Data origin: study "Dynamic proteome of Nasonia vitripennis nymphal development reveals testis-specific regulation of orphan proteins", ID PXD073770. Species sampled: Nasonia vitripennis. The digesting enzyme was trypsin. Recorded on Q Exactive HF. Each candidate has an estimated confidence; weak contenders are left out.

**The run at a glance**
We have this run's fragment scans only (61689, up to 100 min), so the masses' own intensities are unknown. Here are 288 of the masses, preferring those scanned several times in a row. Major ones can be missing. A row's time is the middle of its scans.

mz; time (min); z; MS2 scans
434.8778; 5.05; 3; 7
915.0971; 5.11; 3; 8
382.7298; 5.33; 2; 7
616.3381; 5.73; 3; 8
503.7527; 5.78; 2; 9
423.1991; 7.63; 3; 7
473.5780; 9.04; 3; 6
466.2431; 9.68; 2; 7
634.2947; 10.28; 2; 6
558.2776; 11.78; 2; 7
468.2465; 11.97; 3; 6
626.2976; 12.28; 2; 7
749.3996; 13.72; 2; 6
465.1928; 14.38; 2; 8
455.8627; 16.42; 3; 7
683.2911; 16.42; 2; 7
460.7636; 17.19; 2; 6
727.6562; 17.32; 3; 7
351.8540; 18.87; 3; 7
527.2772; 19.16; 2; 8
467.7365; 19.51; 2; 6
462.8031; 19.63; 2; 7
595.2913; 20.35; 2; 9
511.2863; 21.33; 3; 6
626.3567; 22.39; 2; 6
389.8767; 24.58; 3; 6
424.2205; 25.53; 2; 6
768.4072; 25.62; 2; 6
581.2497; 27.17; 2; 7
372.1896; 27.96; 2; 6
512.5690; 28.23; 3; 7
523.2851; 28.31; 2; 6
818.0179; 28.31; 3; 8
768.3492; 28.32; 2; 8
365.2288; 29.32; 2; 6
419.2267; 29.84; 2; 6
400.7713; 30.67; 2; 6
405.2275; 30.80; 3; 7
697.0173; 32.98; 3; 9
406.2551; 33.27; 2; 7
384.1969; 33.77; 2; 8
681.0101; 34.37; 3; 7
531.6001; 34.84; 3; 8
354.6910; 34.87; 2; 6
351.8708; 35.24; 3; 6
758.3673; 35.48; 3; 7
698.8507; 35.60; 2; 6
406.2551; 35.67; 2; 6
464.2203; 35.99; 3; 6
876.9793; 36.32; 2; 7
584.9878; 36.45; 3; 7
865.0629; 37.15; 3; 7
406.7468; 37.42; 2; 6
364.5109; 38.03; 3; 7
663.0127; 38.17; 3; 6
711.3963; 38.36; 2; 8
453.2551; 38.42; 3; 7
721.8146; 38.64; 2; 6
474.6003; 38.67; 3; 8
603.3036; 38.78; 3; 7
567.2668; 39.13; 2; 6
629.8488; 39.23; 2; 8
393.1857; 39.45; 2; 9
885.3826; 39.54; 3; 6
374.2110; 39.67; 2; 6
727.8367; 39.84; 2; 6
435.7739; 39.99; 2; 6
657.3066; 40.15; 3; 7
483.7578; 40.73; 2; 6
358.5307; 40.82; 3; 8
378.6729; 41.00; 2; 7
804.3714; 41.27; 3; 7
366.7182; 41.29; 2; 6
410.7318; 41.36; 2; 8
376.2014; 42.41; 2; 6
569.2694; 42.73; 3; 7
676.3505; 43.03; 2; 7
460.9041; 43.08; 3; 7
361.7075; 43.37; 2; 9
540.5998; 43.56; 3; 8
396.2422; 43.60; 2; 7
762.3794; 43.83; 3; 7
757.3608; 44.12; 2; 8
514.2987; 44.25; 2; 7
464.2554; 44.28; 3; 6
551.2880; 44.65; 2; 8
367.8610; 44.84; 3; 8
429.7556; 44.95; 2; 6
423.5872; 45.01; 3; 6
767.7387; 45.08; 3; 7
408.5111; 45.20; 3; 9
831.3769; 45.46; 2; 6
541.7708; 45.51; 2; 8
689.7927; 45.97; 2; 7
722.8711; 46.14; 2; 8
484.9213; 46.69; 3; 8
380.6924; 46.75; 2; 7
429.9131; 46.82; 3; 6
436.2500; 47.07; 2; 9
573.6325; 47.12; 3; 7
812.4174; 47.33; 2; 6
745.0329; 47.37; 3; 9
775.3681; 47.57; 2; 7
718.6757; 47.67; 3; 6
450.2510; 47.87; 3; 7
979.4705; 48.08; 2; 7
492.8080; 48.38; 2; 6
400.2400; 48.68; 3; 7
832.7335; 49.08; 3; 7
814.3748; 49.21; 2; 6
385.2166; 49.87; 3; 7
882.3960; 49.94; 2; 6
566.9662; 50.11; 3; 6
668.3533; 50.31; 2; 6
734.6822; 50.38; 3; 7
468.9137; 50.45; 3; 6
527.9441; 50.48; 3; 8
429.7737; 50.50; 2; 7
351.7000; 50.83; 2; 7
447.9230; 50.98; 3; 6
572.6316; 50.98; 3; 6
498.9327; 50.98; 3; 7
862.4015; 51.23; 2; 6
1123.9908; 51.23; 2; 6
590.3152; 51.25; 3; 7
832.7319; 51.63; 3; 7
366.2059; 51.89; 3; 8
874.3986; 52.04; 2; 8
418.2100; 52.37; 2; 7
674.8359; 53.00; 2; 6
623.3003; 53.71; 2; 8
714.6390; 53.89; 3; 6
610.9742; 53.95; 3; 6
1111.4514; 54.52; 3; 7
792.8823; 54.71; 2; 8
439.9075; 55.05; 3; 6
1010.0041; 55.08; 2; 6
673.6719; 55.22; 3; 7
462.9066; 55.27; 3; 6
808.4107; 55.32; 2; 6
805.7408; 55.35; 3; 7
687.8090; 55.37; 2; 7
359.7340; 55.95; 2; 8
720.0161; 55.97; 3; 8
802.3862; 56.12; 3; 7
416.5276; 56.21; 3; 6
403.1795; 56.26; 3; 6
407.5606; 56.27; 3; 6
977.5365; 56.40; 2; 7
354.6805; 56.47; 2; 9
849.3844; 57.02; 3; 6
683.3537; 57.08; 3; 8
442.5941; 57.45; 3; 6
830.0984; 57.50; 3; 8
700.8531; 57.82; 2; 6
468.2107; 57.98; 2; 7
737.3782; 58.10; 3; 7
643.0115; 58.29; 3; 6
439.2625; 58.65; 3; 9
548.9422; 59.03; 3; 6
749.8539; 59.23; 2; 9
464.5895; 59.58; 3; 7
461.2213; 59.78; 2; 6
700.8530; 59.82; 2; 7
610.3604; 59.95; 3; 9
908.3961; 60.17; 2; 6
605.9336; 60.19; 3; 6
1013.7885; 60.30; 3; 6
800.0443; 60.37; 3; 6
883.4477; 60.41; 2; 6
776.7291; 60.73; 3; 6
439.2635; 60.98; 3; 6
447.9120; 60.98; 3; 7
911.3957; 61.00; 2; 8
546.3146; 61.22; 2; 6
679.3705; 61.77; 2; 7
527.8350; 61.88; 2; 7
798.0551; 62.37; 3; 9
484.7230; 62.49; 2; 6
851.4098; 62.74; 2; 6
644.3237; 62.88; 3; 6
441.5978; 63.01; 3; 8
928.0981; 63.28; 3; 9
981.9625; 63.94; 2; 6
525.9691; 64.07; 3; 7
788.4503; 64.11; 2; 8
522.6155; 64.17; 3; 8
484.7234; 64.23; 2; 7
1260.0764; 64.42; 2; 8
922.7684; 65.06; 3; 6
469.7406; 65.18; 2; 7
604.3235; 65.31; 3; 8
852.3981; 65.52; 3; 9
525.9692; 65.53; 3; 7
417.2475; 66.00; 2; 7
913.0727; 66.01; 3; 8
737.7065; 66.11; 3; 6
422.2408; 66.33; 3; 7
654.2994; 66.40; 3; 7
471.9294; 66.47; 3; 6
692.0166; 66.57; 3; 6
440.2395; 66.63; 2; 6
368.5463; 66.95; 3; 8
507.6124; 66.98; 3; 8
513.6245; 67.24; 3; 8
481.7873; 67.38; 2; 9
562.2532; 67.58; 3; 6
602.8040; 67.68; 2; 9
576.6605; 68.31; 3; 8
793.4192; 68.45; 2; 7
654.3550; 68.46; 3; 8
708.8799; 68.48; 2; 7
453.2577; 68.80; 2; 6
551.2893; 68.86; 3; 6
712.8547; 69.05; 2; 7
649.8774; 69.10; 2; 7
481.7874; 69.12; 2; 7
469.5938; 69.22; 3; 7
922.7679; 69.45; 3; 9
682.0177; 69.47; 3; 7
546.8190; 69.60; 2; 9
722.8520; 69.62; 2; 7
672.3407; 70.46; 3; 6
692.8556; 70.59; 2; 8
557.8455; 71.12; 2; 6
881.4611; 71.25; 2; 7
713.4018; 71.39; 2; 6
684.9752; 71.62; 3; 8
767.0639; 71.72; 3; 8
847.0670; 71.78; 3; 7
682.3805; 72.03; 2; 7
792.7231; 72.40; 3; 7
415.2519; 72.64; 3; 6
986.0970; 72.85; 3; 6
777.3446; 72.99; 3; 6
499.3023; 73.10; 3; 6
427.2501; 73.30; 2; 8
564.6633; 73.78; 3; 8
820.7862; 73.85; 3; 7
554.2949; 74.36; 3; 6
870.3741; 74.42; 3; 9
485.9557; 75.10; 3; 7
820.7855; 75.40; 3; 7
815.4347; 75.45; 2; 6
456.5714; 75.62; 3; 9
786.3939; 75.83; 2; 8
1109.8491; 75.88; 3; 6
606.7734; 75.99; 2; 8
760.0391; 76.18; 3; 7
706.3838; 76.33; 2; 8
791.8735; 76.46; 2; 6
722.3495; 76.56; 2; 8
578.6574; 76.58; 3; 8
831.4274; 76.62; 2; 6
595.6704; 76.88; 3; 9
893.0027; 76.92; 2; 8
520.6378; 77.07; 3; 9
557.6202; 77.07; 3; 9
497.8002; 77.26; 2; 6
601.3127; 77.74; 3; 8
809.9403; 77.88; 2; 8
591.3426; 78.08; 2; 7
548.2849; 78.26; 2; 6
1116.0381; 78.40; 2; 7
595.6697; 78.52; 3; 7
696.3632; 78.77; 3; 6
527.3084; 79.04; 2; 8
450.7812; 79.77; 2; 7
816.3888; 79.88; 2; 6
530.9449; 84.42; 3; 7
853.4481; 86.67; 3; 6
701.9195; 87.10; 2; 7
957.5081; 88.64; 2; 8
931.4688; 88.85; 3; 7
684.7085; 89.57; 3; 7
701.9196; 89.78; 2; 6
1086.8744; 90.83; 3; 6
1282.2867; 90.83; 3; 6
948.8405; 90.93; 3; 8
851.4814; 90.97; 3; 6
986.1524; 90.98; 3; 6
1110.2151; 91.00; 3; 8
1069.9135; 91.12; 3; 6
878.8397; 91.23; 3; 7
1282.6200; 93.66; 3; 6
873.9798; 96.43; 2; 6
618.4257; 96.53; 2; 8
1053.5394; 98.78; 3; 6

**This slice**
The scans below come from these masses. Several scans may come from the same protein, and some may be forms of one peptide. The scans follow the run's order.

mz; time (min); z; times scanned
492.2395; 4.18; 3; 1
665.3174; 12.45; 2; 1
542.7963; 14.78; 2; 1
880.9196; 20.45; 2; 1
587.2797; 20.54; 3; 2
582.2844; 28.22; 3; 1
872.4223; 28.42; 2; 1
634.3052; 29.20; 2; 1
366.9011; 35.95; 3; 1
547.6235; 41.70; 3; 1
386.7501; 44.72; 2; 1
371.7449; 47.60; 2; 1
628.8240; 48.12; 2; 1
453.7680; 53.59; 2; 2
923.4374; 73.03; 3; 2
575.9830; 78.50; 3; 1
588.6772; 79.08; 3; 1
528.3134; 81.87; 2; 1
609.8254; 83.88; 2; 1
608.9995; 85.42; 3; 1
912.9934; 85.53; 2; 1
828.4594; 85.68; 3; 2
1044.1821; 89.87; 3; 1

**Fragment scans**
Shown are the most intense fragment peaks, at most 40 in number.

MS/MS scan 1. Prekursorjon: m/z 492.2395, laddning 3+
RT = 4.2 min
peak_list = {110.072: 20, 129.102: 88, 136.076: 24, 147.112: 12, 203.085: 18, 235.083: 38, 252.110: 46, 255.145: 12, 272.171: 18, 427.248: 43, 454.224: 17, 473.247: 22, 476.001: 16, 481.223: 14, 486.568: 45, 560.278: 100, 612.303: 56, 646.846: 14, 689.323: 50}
Candidates, best first:
1) NHKDKYESSNPR | good
Fragment ions: 110.072 imm. H, 136.076 imm. Y, 235.083 b2-NH3, 252.110 b2, 255.145 y2-NH3, 272.171 y2, 454.224 y11 3+, 473.247 y4, 486.568 prec-NH3 3+, 560.278 y5, 612.303 y10 2+, 689.323 y6

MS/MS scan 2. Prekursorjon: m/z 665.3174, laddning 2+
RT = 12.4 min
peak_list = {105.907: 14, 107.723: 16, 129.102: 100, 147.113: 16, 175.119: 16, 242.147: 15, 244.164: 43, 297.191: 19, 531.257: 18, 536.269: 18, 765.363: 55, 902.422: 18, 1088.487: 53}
Candidates, best first:
1) LQDAHAYNQNR | firm
Fragment ions: 175.119 y1, 242.147 b2, 531.257 y4, 765.363 y6, 902.422 y7, 1088.487 y9

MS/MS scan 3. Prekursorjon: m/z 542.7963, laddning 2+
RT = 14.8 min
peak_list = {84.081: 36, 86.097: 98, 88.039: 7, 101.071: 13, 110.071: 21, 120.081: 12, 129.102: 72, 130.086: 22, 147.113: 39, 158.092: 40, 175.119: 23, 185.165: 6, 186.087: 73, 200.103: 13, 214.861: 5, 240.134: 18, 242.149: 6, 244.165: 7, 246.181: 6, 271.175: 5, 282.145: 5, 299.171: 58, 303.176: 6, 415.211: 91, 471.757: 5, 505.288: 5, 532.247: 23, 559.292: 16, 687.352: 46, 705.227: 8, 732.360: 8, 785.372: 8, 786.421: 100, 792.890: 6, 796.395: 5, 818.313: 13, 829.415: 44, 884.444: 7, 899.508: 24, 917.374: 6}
Candidates, best first:
1) NAIVQQQQR | firm
Fragment ions: 86.097 imm. L/I, 101.071 imm. Q, 158.092 a2, 175.119 y1, 186.087 b2, 271.175 a3, 282.145 b3-NH3, 299.171 b3, 303.176 y2, 559.292 y4, 687.352 y5, 786.421 y6, 899.508 y7

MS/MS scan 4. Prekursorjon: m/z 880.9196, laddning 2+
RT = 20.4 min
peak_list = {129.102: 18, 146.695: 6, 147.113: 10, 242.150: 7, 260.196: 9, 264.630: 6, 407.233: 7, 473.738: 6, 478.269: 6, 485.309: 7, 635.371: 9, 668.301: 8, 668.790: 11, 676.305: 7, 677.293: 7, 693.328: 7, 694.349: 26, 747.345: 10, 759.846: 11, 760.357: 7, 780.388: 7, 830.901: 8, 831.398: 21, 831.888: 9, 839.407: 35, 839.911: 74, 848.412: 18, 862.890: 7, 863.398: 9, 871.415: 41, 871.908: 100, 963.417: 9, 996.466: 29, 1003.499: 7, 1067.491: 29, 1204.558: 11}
Candidates, best first:
1) QLANEHATDSTNAM(ox)IK at M+1 | firm
Fragment ions: 129.102 y1-H2O, 147.113 y1, 242.150 b2, 260.196 y2, 407.233 y3, 478.269 y4, 668.301 b13-H2O 2+, 668.790 b13-NH3 2+, 676.305 b6-NH3, 677.293 b13 2+, 693.328 b6, 747.345 b7-NH3, 759.846 y14 2+, 780.388 y7, 848.412 prec-CH4SO 2+, 871.415 prec-H2O 2+, 871.908 prec-NH3 2+, 963.417 b9-NH3, 996.466 y9, 1003.499 y10-CH4SO, 1067.491 b10, 1204.558 y11

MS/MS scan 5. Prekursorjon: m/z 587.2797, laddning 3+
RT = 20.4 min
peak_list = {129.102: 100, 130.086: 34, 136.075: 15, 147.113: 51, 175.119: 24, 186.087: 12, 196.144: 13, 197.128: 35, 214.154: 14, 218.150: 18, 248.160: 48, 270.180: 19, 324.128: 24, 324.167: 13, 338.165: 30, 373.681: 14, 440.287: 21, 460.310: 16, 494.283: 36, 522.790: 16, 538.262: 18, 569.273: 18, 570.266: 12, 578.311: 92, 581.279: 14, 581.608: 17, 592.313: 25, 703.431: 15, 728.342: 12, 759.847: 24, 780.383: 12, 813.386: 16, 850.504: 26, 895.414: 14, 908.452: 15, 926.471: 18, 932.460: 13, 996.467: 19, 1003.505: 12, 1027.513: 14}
Candidates, best first:
1) QLANEHATDSTNAM(ox)IK | good
Fragment ions: 129.102 y1-H2O, 130.086 y1-NH3, 147.113 y1, 214.154 a2, 338.165 b6-H2O 2+, 373.681 b7-H2O 2+, 538.262 b5-H2O, 581.279 prec-H2O 3+, 581.608 prec-NH3 3+, 592.313 y5, 759.847 y14 2+, 780.383 y7, 895.414 y8, 996.467 y9, 1003.505 y10-CH4SO
Another precursor seems to contribute: EGHFKDVITK, 2+, precursor 587.32. Ions: 248.160 y2, 324.128 b3, 460.310 y4, 703.431 y6, 813.386 b7, 850.504 y7, 926.471 b8, 1027.513 b9

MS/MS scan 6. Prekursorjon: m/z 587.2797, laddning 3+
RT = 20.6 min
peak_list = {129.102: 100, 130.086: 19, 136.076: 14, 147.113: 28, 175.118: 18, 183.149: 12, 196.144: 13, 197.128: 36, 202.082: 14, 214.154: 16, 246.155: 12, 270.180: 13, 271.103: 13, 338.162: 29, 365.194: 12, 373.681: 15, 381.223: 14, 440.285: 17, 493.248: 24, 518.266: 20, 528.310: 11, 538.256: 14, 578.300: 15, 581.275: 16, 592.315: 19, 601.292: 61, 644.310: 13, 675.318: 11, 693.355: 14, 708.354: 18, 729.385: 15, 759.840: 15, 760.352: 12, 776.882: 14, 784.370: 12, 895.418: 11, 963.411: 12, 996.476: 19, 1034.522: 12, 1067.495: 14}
The same precursor as scan 5 and at about the same time. Recurring here: scan 5's y1, y5, y8, y9 and y14 2+.
Candidates, best first:
1) QLANEHATDSTNAM(ox)IK | good
Fragment ions: 129.102 y1-H2O, 130.086 y1-NH3, 147.113 y1, 214.154 a2, 338.162 b6-H2O 2+, 373.681 b7-H2O 2+, 528.310 y5-CH4SO, 538.256 b5-H2O, 581.275 prec-H2O 3+, 592.315 y5, 675.318 b6-H2O, 693.355 y6, 759.840 y14 2+, 895.418 y8, 963.411 b9-NH3, 996.476 y9, 1067.495 b10

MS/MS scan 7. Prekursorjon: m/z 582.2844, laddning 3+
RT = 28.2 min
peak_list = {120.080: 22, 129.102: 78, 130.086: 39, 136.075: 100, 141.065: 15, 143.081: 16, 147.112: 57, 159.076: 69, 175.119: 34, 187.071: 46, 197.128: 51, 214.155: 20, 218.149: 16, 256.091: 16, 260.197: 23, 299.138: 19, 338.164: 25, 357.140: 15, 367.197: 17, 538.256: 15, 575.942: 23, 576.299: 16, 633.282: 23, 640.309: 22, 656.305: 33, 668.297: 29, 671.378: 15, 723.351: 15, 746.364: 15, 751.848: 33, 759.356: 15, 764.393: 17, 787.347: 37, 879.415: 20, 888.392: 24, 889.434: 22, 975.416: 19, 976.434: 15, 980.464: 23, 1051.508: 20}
Candidates, best first:
1) QLANEHATDSTNAMIK at M+1 | good
Fragment ions: 129.102 y1-H2O, 130.086 y1-NH3, 147.112 y1, 214.155 a2, 260.197 y2, 338.164 b6-H2O 2+, 538.256 b5-H2O, 575.942 prec-H2O 3+, 633.282 b12-NH3 2+, 668.297 b13-H2O 2+, 746.364 b7-H2O, 751.848 y14 2+, 764.393 y7, 879.415 y8, 980.464 y9, 1051.508 y10

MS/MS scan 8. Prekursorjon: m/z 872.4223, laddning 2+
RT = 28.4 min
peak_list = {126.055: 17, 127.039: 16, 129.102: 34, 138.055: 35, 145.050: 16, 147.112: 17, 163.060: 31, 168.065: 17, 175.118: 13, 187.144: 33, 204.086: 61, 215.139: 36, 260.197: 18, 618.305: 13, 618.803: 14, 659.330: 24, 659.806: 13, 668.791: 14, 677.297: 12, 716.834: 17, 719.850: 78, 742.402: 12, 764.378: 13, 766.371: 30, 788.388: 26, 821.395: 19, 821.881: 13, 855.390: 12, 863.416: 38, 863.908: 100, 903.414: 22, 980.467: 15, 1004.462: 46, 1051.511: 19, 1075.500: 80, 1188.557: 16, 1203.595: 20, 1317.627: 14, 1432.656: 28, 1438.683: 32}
Candidates, best first:
1) QLANEHATDSTNAMIK | good
Fragment ions: 129.102 y1-H2O, 147.112 y1, 260.197 y2, 668.791 b13-NH3 2+, 677.297 b13 2+, 764.378 b7, 863.416 prec-H2O 2+, 863.908 prec-NH3 2+, 980.467 y9, 1051.511 y10, 1188.557 y11, 1317.627 y12

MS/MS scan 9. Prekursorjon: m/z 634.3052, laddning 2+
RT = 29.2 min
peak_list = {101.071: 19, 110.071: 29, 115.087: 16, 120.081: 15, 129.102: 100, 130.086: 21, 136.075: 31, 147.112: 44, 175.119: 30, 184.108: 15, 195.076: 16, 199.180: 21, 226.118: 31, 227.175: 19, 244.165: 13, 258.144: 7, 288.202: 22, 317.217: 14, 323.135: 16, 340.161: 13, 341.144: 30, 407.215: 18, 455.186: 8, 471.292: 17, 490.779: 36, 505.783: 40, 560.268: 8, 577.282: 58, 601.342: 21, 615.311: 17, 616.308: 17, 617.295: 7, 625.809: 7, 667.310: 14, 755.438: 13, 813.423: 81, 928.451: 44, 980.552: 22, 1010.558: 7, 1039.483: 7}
Candidates, best first:
1) NPQDPDFHGIK | firm
Fragment ions: 101.071 imm. Q, 110.071 imm. H, 120.081 imm. F, 129.102 y1-H2O, 130.086 y1-NH3, 147.112 y1, 184.108 a2, 195.076 b2-NH3, 226.118 int(PQ), 317.217 y3, 323.135 b3-NH3, 340.161 b3, 341.144 int(PQD), 407.215 y7 2+, 455.186 b4, 577.282 y10 2+, 601.342 y5, 813.423 y7, 928.451 y8, 1039.483 y9-NH3

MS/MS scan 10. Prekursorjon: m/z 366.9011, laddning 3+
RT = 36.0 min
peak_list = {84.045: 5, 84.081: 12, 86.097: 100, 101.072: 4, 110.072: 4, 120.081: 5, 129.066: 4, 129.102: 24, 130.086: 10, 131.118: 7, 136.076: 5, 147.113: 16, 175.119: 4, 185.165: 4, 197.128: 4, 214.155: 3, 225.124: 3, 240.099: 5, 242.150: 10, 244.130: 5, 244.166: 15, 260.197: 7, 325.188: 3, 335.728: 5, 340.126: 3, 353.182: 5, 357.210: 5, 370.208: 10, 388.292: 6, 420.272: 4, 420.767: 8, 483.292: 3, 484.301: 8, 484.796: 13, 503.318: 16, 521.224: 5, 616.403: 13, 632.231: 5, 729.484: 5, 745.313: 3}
Candidates, best first:
1) LQQIIDKIK | firm
Fragment ions: 84.045 imm. Q-NH3, 84.081 imm. K-NH3, 86.097 imm. L/I, 101.072 imm. Q, 129.102 y1-H2O, 130.086 y1-NH3, 147.113 y1, 214.155 a2, 225.124 b2-NH3, 242.150 b2, 244.130 int(DK), 260.197 y2, 353.182 b3-NH3, 370.208 b3, 388.292 y3, 420.272 y7-H2O 2+, 420.767 y7-NH3 2+, 483.292 b4, 484.301 y8-H2O 2+, 484.796 y8-NH3 2+, 503.318 y4, 616.403 y5, 729.484 y6

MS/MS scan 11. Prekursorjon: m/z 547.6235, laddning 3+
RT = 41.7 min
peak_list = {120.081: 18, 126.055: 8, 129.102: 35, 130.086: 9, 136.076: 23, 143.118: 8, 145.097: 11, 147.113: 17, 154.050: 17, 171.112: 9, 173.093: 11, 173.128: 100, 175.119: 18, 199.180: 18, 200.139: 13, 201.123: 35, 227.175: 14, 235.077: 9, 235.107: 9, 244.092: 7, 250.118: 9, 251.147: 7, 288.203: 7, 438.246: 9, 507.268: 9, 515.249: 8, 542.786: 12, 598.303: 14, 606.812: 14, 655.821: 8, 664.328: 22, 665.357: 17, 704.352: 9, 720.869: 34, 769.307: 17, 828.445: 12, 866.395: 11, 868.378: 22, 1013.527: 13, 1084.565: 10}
Candidates, best first:
1) SILDQAGQSFRPGHK | firm
Fragment ions: 120.081 imm. F, 129.102 y1-H2O, 130.086 y1-NH3, 147.113 y1, 173.128 a2, 199.180 int(IL-CO), 201.123 b2, 227.175 int(IL), 235.107 int(SF), 244.092 int(DQ), 438.246 y4, 507.268 y9 2+, 542.786 y10 2+, 598.303 y11-NH3 2+, 606.812 y11 2+, 655.821 y12-NH3 2+, 664.328 y12 2+, 720.869 y13 2+, 828.445 y7, 1013.527 y9, 1084.565 y10

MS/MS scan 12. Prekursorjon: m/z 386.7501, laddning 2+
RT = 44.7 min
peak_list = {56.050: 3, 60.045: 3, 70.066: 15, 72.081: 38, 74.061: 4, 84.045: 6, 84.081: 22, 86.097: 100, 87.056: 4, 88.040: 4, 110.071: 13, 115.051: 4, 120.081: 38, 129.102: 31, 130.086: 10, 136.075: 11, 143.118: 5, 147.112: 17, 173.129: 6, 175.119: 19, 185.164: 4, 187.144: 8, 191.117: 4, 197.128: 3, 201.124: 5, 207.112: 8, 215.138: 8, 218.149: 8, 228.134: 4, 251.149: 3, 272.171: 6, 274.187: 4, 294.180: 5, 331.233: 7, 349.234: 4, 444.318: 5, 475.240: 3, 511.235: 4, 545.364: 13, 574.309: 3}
Candidates, best first:
1) GGLTILAK | firm
Fragment ions: 74.061 imm. T, 84.081 imm. K-NH3, 86.097 imm. L/I, 87.056 a2, 115.051 b2, 129.102 y1-H2O, 130.086 y1-NH3, 147.112 y1, 201.124 y2-NH3, 218.149 y2, 228.134 b3, 331.233 y3, 349.234 y7-H2O 2+, 444.318 y4, 545.364 y5

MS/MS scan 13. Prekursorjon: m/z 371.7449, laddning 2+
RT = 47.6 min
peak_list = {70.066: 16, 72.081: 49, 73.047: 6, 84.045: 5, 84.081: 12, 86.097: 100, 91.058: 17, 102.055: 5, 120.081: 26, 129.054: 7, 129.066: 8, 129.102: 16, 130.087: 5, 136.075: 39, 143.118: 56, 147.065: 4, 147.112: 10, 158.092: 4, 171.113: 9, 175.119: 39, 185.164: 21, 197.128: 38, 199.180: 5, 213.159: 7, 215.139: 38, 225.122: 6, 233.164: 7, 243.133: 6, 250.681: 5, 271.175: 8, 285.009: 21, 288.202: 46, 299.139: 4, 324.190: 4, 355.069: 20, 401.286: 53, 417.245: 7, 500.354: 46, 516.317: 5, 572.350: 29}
Candidates, best first: no peptide assigned

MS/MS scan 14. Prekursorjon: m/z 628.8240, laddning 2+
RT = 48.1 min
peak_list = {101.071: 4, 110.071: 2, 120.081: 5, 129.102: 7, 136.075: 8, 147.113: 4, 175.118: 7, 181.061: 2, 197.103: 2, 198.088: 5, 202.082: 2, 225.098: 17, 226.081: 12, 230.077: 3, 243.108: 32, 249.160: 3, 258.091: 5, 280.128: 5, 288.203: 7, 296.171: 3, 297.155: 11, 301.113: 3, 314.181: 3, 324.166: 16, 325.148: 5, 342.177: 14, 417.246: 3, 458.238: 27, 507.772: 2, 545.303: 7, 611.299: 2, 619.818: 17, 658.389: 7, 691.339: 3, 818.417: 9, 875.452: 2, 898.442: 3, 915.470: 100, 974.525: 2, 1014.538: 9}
Candidates, best first:
1) QNVPC(cam)IQELR | firm
Fragment ions: 101.071 a1, 175.118 y1, 225.098 b2-H2O, 226.081 b2-NH3, 243.108 b2, 258.091 int(PC(cam)), 288.203 y2, 314.181 a3, 324.166 b3-H2O, 325.148 b3-NH3, 342.177 b3, 417.246 y3, 458.238 y7 2+, 507.772 y8 2+, 545.303 y4, 619.818 prec-H2O 2+, 658.389 y5, 818.417 y6, 898.442 y7-NH3, 915.470 y7, 1014.538 y8

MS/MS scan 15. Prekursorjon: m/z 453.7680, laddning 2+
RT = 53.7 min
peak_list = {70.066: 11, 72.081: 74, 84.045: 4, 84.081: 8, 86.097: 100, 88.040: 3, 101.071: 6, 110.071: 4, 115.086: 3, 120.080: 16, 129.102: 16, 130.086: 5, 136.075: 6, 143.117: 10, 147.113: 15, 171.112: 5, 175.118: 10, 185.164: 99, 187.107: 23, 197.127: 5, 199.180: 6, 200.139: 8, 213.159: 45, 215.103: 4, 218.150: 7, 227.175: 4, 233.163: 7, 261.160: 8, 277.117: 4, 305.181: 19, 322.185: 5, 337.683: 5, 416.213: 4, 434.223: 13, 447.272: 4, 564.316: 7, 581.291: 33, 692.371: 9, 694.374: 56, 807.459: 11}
Candidates, best first:
1) VLLFESAK | firm
Fragment ions: 72.081 imm. V, 84.045 imm. E-H2O, 84.081 imm. K-NH3, 86.097 imm. L/I, 120.080 imm. F, 129.102 y1-H2O, 130.086 y1-NH3, 147.113 y1, 185.164 a2, 199.180 int(LL-CO), 200.139 y2-H2O, 213.159 b2, 218.150 y2, 227.175 int(LL), 233.163 int(LF-CO), 261.160 int(LF), 277.117 int(FE), 305.181 y3, 416.213 y4-H2O, 434.223 y4, 581.291 y5, 694.374 y6, 807.459 y7

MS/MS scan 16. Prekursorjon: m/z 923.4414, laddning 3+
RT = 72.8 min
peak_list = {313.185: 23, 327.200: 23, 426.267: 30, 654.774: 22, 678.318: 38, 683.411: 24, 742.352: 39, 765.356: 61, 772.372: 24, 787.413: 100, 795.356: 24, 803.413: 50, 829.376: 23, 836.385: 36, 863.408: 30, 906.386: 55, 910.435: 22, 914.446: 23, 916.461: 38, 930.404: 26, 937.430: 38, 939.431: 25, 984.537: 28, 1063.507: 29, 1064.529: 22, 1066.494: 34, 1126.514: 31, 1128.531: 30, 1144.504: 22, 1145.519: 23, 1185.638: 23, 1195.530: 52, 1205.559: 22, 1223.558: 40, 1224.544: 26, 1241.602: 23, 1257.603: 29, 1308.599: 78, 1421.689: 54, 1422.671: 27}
Candidates, best first: none found

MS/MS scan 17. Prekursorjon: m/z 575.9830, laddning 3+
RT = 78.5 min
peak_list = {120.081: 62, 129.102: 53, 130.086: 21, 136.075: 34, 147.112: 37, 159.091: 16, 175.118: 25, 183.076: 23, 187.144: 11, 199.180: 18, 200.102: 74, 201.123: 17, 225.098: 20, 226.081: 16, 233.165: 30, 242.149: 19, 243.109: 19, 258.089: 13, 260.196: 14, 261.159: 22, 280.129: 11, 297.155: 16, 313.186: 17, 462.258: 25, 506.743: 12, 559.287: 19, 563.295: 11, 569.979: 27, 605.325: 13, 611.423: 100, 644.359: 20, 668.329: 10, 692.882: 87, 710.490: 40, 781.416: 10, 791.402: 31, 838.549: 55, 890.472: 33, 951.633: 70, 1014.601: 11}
Against scan 14, this peptide measures about 469.29 Da heavier. Shared peaks include scan 14's b2. Moved by the same mass, divided by the ion's charge: scan 14's y4 to 1014.601 (y8 here), y7 2+ to 692.882 (y11 2+ here).
Candidates, best first:
1) QNVPC(cam)IQELRDLLK | firm
Fragment ions: 129.102 y1-H2O, 130.086 y1-NH3, 147.112 y1, 187.144 y3 2+, 225.098 b2-H2O, 226.081 b2-NH3, 243.109 b2, 260.196 y2, 462.258 y11 3+, 569.979 prec-H2O 3+, 644.359 y10 2+, 668.329 b11-H2O 2+, 692.882 y11 2+, 781.416 b13-H2O 2+, 1014.601 y8

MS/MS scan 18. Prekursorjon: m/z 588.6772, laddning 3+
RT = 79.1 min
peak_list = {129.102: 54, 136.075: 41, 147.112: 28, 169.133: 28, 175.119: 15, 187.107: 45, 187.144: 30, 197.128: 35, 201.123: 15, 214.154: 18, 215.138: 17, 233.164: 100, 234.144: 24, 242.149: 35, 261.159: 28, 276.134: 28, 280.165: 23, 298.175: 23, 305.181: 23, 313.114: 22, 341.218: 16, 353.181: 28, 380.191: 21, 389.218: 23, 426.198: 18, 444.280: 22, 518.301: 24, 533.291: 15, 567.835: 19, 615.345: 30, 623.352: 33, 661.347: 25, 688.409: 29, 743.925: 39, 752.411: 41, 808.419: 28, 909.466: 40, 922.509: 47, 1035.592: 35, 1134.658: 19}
Candidates, best first:
1) LFQLQVLGLHGNPLSK | firm
Fragment ions: 129.102 y1-H2O, 147.112 y1, 201.123 int(LS), 214.154 int(QL-CO), 233.164 a2, 234.144 y2, 242.149 int(QL), 261.159 b2, 276.134 int(FQ), 280.165 int(PLS-H2O), 298.175 int(PLS), 341.218 int(LQV), 389.218 b3, 444.280 y4, 518.301 y10 2+, 567.835 y11 2+, 615.345 y6, 623.352 y12-NH3 2+, 688.409 y13 2+, 743.925 y14-NH3 2+, 922.509 y9, 1035.592 y10, 1134.658 y11

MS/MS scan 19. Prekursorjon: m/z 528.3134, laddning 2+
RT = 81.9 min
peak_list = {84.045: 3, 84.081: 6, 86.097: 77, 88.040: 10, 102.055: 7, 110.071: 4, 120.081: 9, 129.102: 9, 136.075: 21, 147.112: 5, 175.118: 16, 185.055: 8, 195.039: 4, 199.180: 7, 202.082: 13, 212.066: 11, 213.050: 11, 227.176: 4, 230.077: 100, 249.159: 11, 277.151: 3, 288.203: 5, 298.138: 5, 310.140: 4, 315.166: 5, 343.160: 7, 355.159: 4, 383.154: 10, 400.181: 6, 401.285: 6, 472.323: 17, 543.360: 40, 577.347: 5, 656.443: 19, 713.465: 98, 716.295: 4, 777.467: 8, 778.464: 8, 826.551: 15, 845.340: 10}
Candidates, best first:
1) DNIGLAALLR | firm
Fragment ions: 86.097 imm. L/I, 88.040 a1, 175.118 y1, 199.180 int(LL-CO), 202.082 a2, 212.066 b2-H2O, 213.050 b2-NH3, 227.176 int(LL), 230.077 b2, 288.203 y2, 315.166 a3, 343.160 b3, 383.154 b4-NH3, 400.181 b4, 401.285 y3, 472.323 y4, 543.360 y5, 656.443 y6, 713.465 y7, 826.551 y8

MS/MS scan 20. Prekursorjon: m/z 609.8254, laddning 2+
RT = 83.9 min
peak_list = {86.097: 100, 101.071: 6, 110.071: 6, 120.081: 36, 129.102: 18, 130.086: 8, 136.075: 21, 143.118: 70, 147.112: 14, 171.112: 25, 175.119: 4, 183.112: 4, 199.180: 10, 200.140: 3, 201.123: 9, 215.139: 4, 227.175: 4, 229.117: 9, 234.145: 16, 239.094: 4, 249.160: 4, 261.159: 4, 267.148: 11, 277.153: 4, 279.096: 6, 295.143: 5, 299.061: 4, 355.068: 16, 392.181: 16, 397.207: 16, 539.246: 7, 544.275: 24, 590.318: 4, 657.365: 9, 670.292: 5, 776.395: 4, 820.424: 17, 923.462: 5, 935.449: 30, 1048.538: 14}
Candidates, best first:
1) GIIDYIFYSK | firm
Fragment ions: 86.097 imm. L/I, 120.081 imm. F, 129.102 y1-H2O, 130.086 y1-NH3, 136.075 imm. Y, 143.118 a2, 147.112 y1, 171.112 b2, 199.180 int(II-CO), 201.123 int(ID-CO), 227.175 int(II), 229.117 int(ID), 234.145 y2, 249.160 int(YI-CO), 261.159 int(IF), 277.153 int(YI), 279.096 int(DY), 392.181 int(IDY), 397.207 y3, 539.246 int(DYIF), 544.275 y4, 657.365 y5, 820.424 y6, 935.449 y7, 1048.538 y8

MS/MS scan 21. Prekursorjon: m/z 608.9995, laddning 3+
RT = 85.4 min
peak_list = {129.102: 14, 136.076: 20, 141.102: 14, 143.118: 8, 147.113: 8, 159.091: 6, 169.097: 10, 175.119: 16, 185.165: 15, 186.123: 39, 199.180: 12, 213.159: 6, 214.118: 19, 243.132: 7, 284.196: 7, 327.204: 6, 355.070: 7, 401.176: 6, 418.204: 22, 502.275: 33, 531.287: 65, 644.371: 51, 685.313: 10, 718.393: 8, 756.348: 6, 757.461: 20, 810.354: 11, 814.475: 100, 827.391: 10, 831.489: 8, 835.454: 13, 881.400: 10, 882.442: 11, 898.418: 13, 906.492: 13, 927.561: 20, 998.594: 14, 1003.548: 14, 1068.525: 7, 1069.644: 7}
Candidates, best first:
1) NVLENDAAALGLLINER | firm
Fragment ions: 175.119 y1, 185.165 int(VL-CO), 186.123 a2, 213.159 int(VL), 214.118 b2, 243.132 int(LE), 284.196 int(LGL), 327.204 b3, 401.176 y3-NH3, 418.204 y3, 531.287 y4, 644.371 y5, 685.313 b6, 756.348 b7, 757.461 y6, 810.354 b8-NH3, 814.475 y7, 827.391 b8, 881.400 b9-NH3, 898.418 b9, 927.561 y8, 998.594 y9, 1068.525 b11, 1069.644 y10

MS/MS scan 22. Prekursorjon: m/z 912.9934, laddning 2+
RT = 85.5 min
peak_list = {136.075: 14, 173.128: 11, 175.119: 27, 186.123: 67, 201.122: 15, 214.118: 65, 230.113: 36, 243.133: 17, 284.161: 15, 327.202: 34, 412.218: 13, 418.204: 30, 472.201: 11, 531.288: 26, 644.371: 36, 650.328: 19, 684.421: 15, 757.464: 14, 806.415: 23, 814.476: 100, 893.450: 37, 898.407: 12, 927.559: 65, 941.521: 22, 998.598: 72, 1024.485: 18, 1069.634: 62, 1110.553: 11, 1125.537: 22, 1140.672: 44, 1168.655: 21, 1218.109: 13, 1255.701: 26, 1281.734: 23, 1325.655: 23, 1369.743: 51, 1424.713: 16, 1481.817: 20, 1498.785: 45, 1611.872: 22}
Same neutral mass as scan 21, at another charge and at about the same time. The peaks in common include scan 21's y1, y3, y4, y5, y7, y8, y9 and y10.
Candidates, best first:
1) NVLENDAAALGLLINER | firm
Fragment ions: 175.119 y1, 186.123 a2, 214.118 b2, 243.133 int(LE), 327.202 b3, 418.204 y3, 472.201 int(LEND), 531.288 y4, 644.371 y5, 814.476 y7, 927.559 y8, 998.598 y9, 1069.634 y10, 1140.672 y11, 1255.701 y12, 1369.743 y13, 1498.785 y14, 1611.872 y15
Another precursor seems to contribute: LSTPTYGDLNHLVSLTMSGVTTC(cam)LR, 3+, precursor 912.80. Ions: 201.122 b2, 650.328 y5, 806.415 y7, 893.450 y8, 1024.485 y9, 1125.537 y10, 1325.655 y12, 1424.713 y13

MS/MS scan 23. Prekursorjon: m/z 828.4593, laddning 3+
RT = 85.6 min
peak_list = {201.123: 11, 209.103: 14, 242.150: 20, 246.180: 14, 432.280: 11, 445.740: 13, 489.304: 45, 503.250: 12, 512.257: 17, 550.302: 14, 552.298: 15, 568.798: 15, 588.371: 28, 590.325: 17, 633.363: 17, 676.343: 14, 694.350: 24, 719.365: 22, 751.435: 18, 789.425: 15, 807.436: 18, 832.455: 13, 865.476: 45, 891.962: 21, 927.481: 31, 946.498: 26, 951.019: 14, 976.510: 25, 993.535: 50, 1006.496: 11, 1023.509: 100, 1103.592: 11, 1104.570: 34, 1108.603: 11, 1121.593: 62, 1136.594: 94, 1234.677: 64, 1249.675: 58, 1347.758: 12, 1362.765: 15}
Candidates, best first:
1) AHIDLGSLTDLIIQQNYVGSVVK | firm
Fragment ions: 201.123 int(SL), 209.103 b2, 242.150 int(IQ), 246.180 y2, 432.280 y4, 445.740 b9-H2O 2+, 489.304 y5, 503.250 b10-H2O 2+, 512.257 b10 2+, 550.302 b5, 552.298 y10-H2O 2+, 568.798 b11 2+, 588.371 y6, 676.343 b7-H2O, 694.350 b7, 751.435 y7, 789.425 b8-H2O, 807.436 b8, 865.476 y8, 976.510 y9-NH3, 993.535 y9, 1023.509 b10, 1103.592 y10-H2O, 1104.570 y10-NH3, 1108.603 a11, 1121.593 y10, 1136.594 b11, 1234.677 y11, 1249.675 b12, 1347.758 y12, 1362.765 b13

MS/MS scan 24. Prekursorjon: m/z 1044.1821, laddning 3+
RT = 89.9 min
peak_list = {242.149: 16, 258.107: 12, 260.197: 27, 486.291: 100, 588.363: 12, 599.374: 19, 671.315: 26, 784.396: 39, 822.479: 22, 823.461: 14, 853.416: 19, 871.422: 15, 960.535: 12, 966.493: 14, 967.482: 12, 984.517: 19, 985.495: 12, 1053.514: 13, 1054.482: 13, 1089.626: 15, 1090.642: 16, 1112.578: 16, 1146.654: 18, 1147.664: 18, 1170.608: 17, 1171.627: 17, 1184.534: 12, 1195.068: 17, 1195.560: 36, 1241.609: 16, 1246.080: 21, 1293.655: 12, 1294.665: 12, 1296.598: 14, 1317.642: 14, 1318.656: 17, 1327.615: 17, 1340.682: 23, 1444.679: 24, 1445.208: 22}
Candidates, best first:
1) HYAADIISLQEVETDQFYNFFLPELK | good
Fragment ions: 242.149 int(LQ), 258.107 int(QE), 260.197 y2, 486.291 y4, 599.374 y5, 671.315 b6, 784.396 b7, 853.416 b8-H2O, 871.422 b8, 966.493 b9-H2O, 984.517 b9, 1112.578 b10, 1170.608 y9, 1184.534 b20-NH3 2+, 1241.609 b11, 1340.682 b12

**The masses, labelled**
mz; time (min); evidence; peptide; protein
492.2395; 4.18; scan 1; NHKDKYESSNPR; poly(A)-specific ribonuclease (A0A7M7T6E7)
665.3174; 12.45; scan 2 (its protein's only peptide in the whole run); LQDAHAYNQNR; Smr domain-containing protein (A0A7M7PV45) (rests on one peptide)
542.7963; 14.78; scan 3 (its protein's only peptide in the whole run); NAIVQQQQR; HTH psq-type domain-containing protein (A0A7M7J4C7) (rests on one peptide)
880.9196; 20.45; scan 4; QLANEHATDSTNAM(ox)IK at M+1; Protein BCCIP homolog (A0A7M7G3T7)
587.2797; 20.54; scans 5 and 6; QLANEHATDSTNAM(ox)IK; Protein BCCIP homolog (A0A7M7G3T7)
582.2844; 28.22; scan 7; QLANEHATDSTNAMIK at M+1; Protein BCCIP homolog (A0A7M7G3T7)
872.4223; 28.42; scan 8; QLANEHATDSTNAMIK; Protein BCCIP homolog (A0A7M7G3T7)
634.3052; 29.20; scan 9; NPQDPDFHGIK; Protein BCCIP homolog (A0A7M7G3T7)
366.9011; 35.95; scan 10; LQQIIDKIK; Protein BCCIP homolog (A0A7M7G3T7)
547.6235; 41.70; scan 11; SILDQAGQSFRPGHK; poly(A)-specific ribonuclease (A0A7M7T6E7)
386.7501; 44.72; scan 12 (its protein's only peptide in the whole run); GGLTILAK; Dual E2 ubiquitin-conjugating enzyme/E3 ubiquitin-protein ligase BIRC6 (A0A7M7H832) (rests on one peptide)
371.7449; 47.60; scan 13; no label; -
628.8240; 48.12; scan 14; QNVPC(cam)IQELR; Protein BCCIP homolog (A0A7M7G3T7)
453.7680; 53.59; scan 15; VLLFESAK; Protein BCCIP homolog (A0A7M7G3T7)
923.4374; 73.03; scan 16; no label; -
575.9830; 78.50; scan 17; QNVPC(cam)IQELRDLLK; Protein BCCIP homolog (A0A7M7G3T7)
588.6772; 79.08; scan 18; LFQLQVLGLHGNPLSK; poly(A)-specific ribonuclease (A0A7M7T6E7)
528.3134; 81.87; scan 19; DNIGLAALLR; poly(A)-specific ribonuclease (A0A7M7T6E7)
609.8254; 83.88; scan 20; GIIDYIFYSK; poly(A)-specific ribonuclease (A0A7M7T6E7)
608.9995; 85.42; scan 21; NVLENDAAALGLLINER; Protein BCCIP homolog (A0A7M7G3T7)
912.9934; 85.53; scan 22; NVLENDAAALGLLINER; Protein BCCIP homolog (A0A7M7G3T7)
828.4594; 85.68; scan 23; AHIDLGSLTDLIIQQNYVGSVVK; Protein BCCIP homolog (A0A7M7G3T7)
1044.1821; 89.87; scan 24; HYAADIISLQEVETDQFYNFFLPELK; poly(A)-specific ribonuclease (A0A7M7T6E7)

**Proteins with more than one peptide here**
- Scans 1, 11, 18, 19, 20 and 24: 6 peptides of poly(A)-specific ribonuclease (A0A7M7T6E7). These scans cover residues 15-26, 133-148, 239-264, 333-342, 393-407 and 492-501 of its 558 residues.
- Scans 4, 5, 6, 7, 8, 9, 10, 14, 15, 17, 21, 22 and 23: 8 peptides of Protein BCCIP homolog (116417824, A0A7M7G3T7). These scans cover residues 54-64, 74-96, 127-173 and 286-302 of its 306 residues.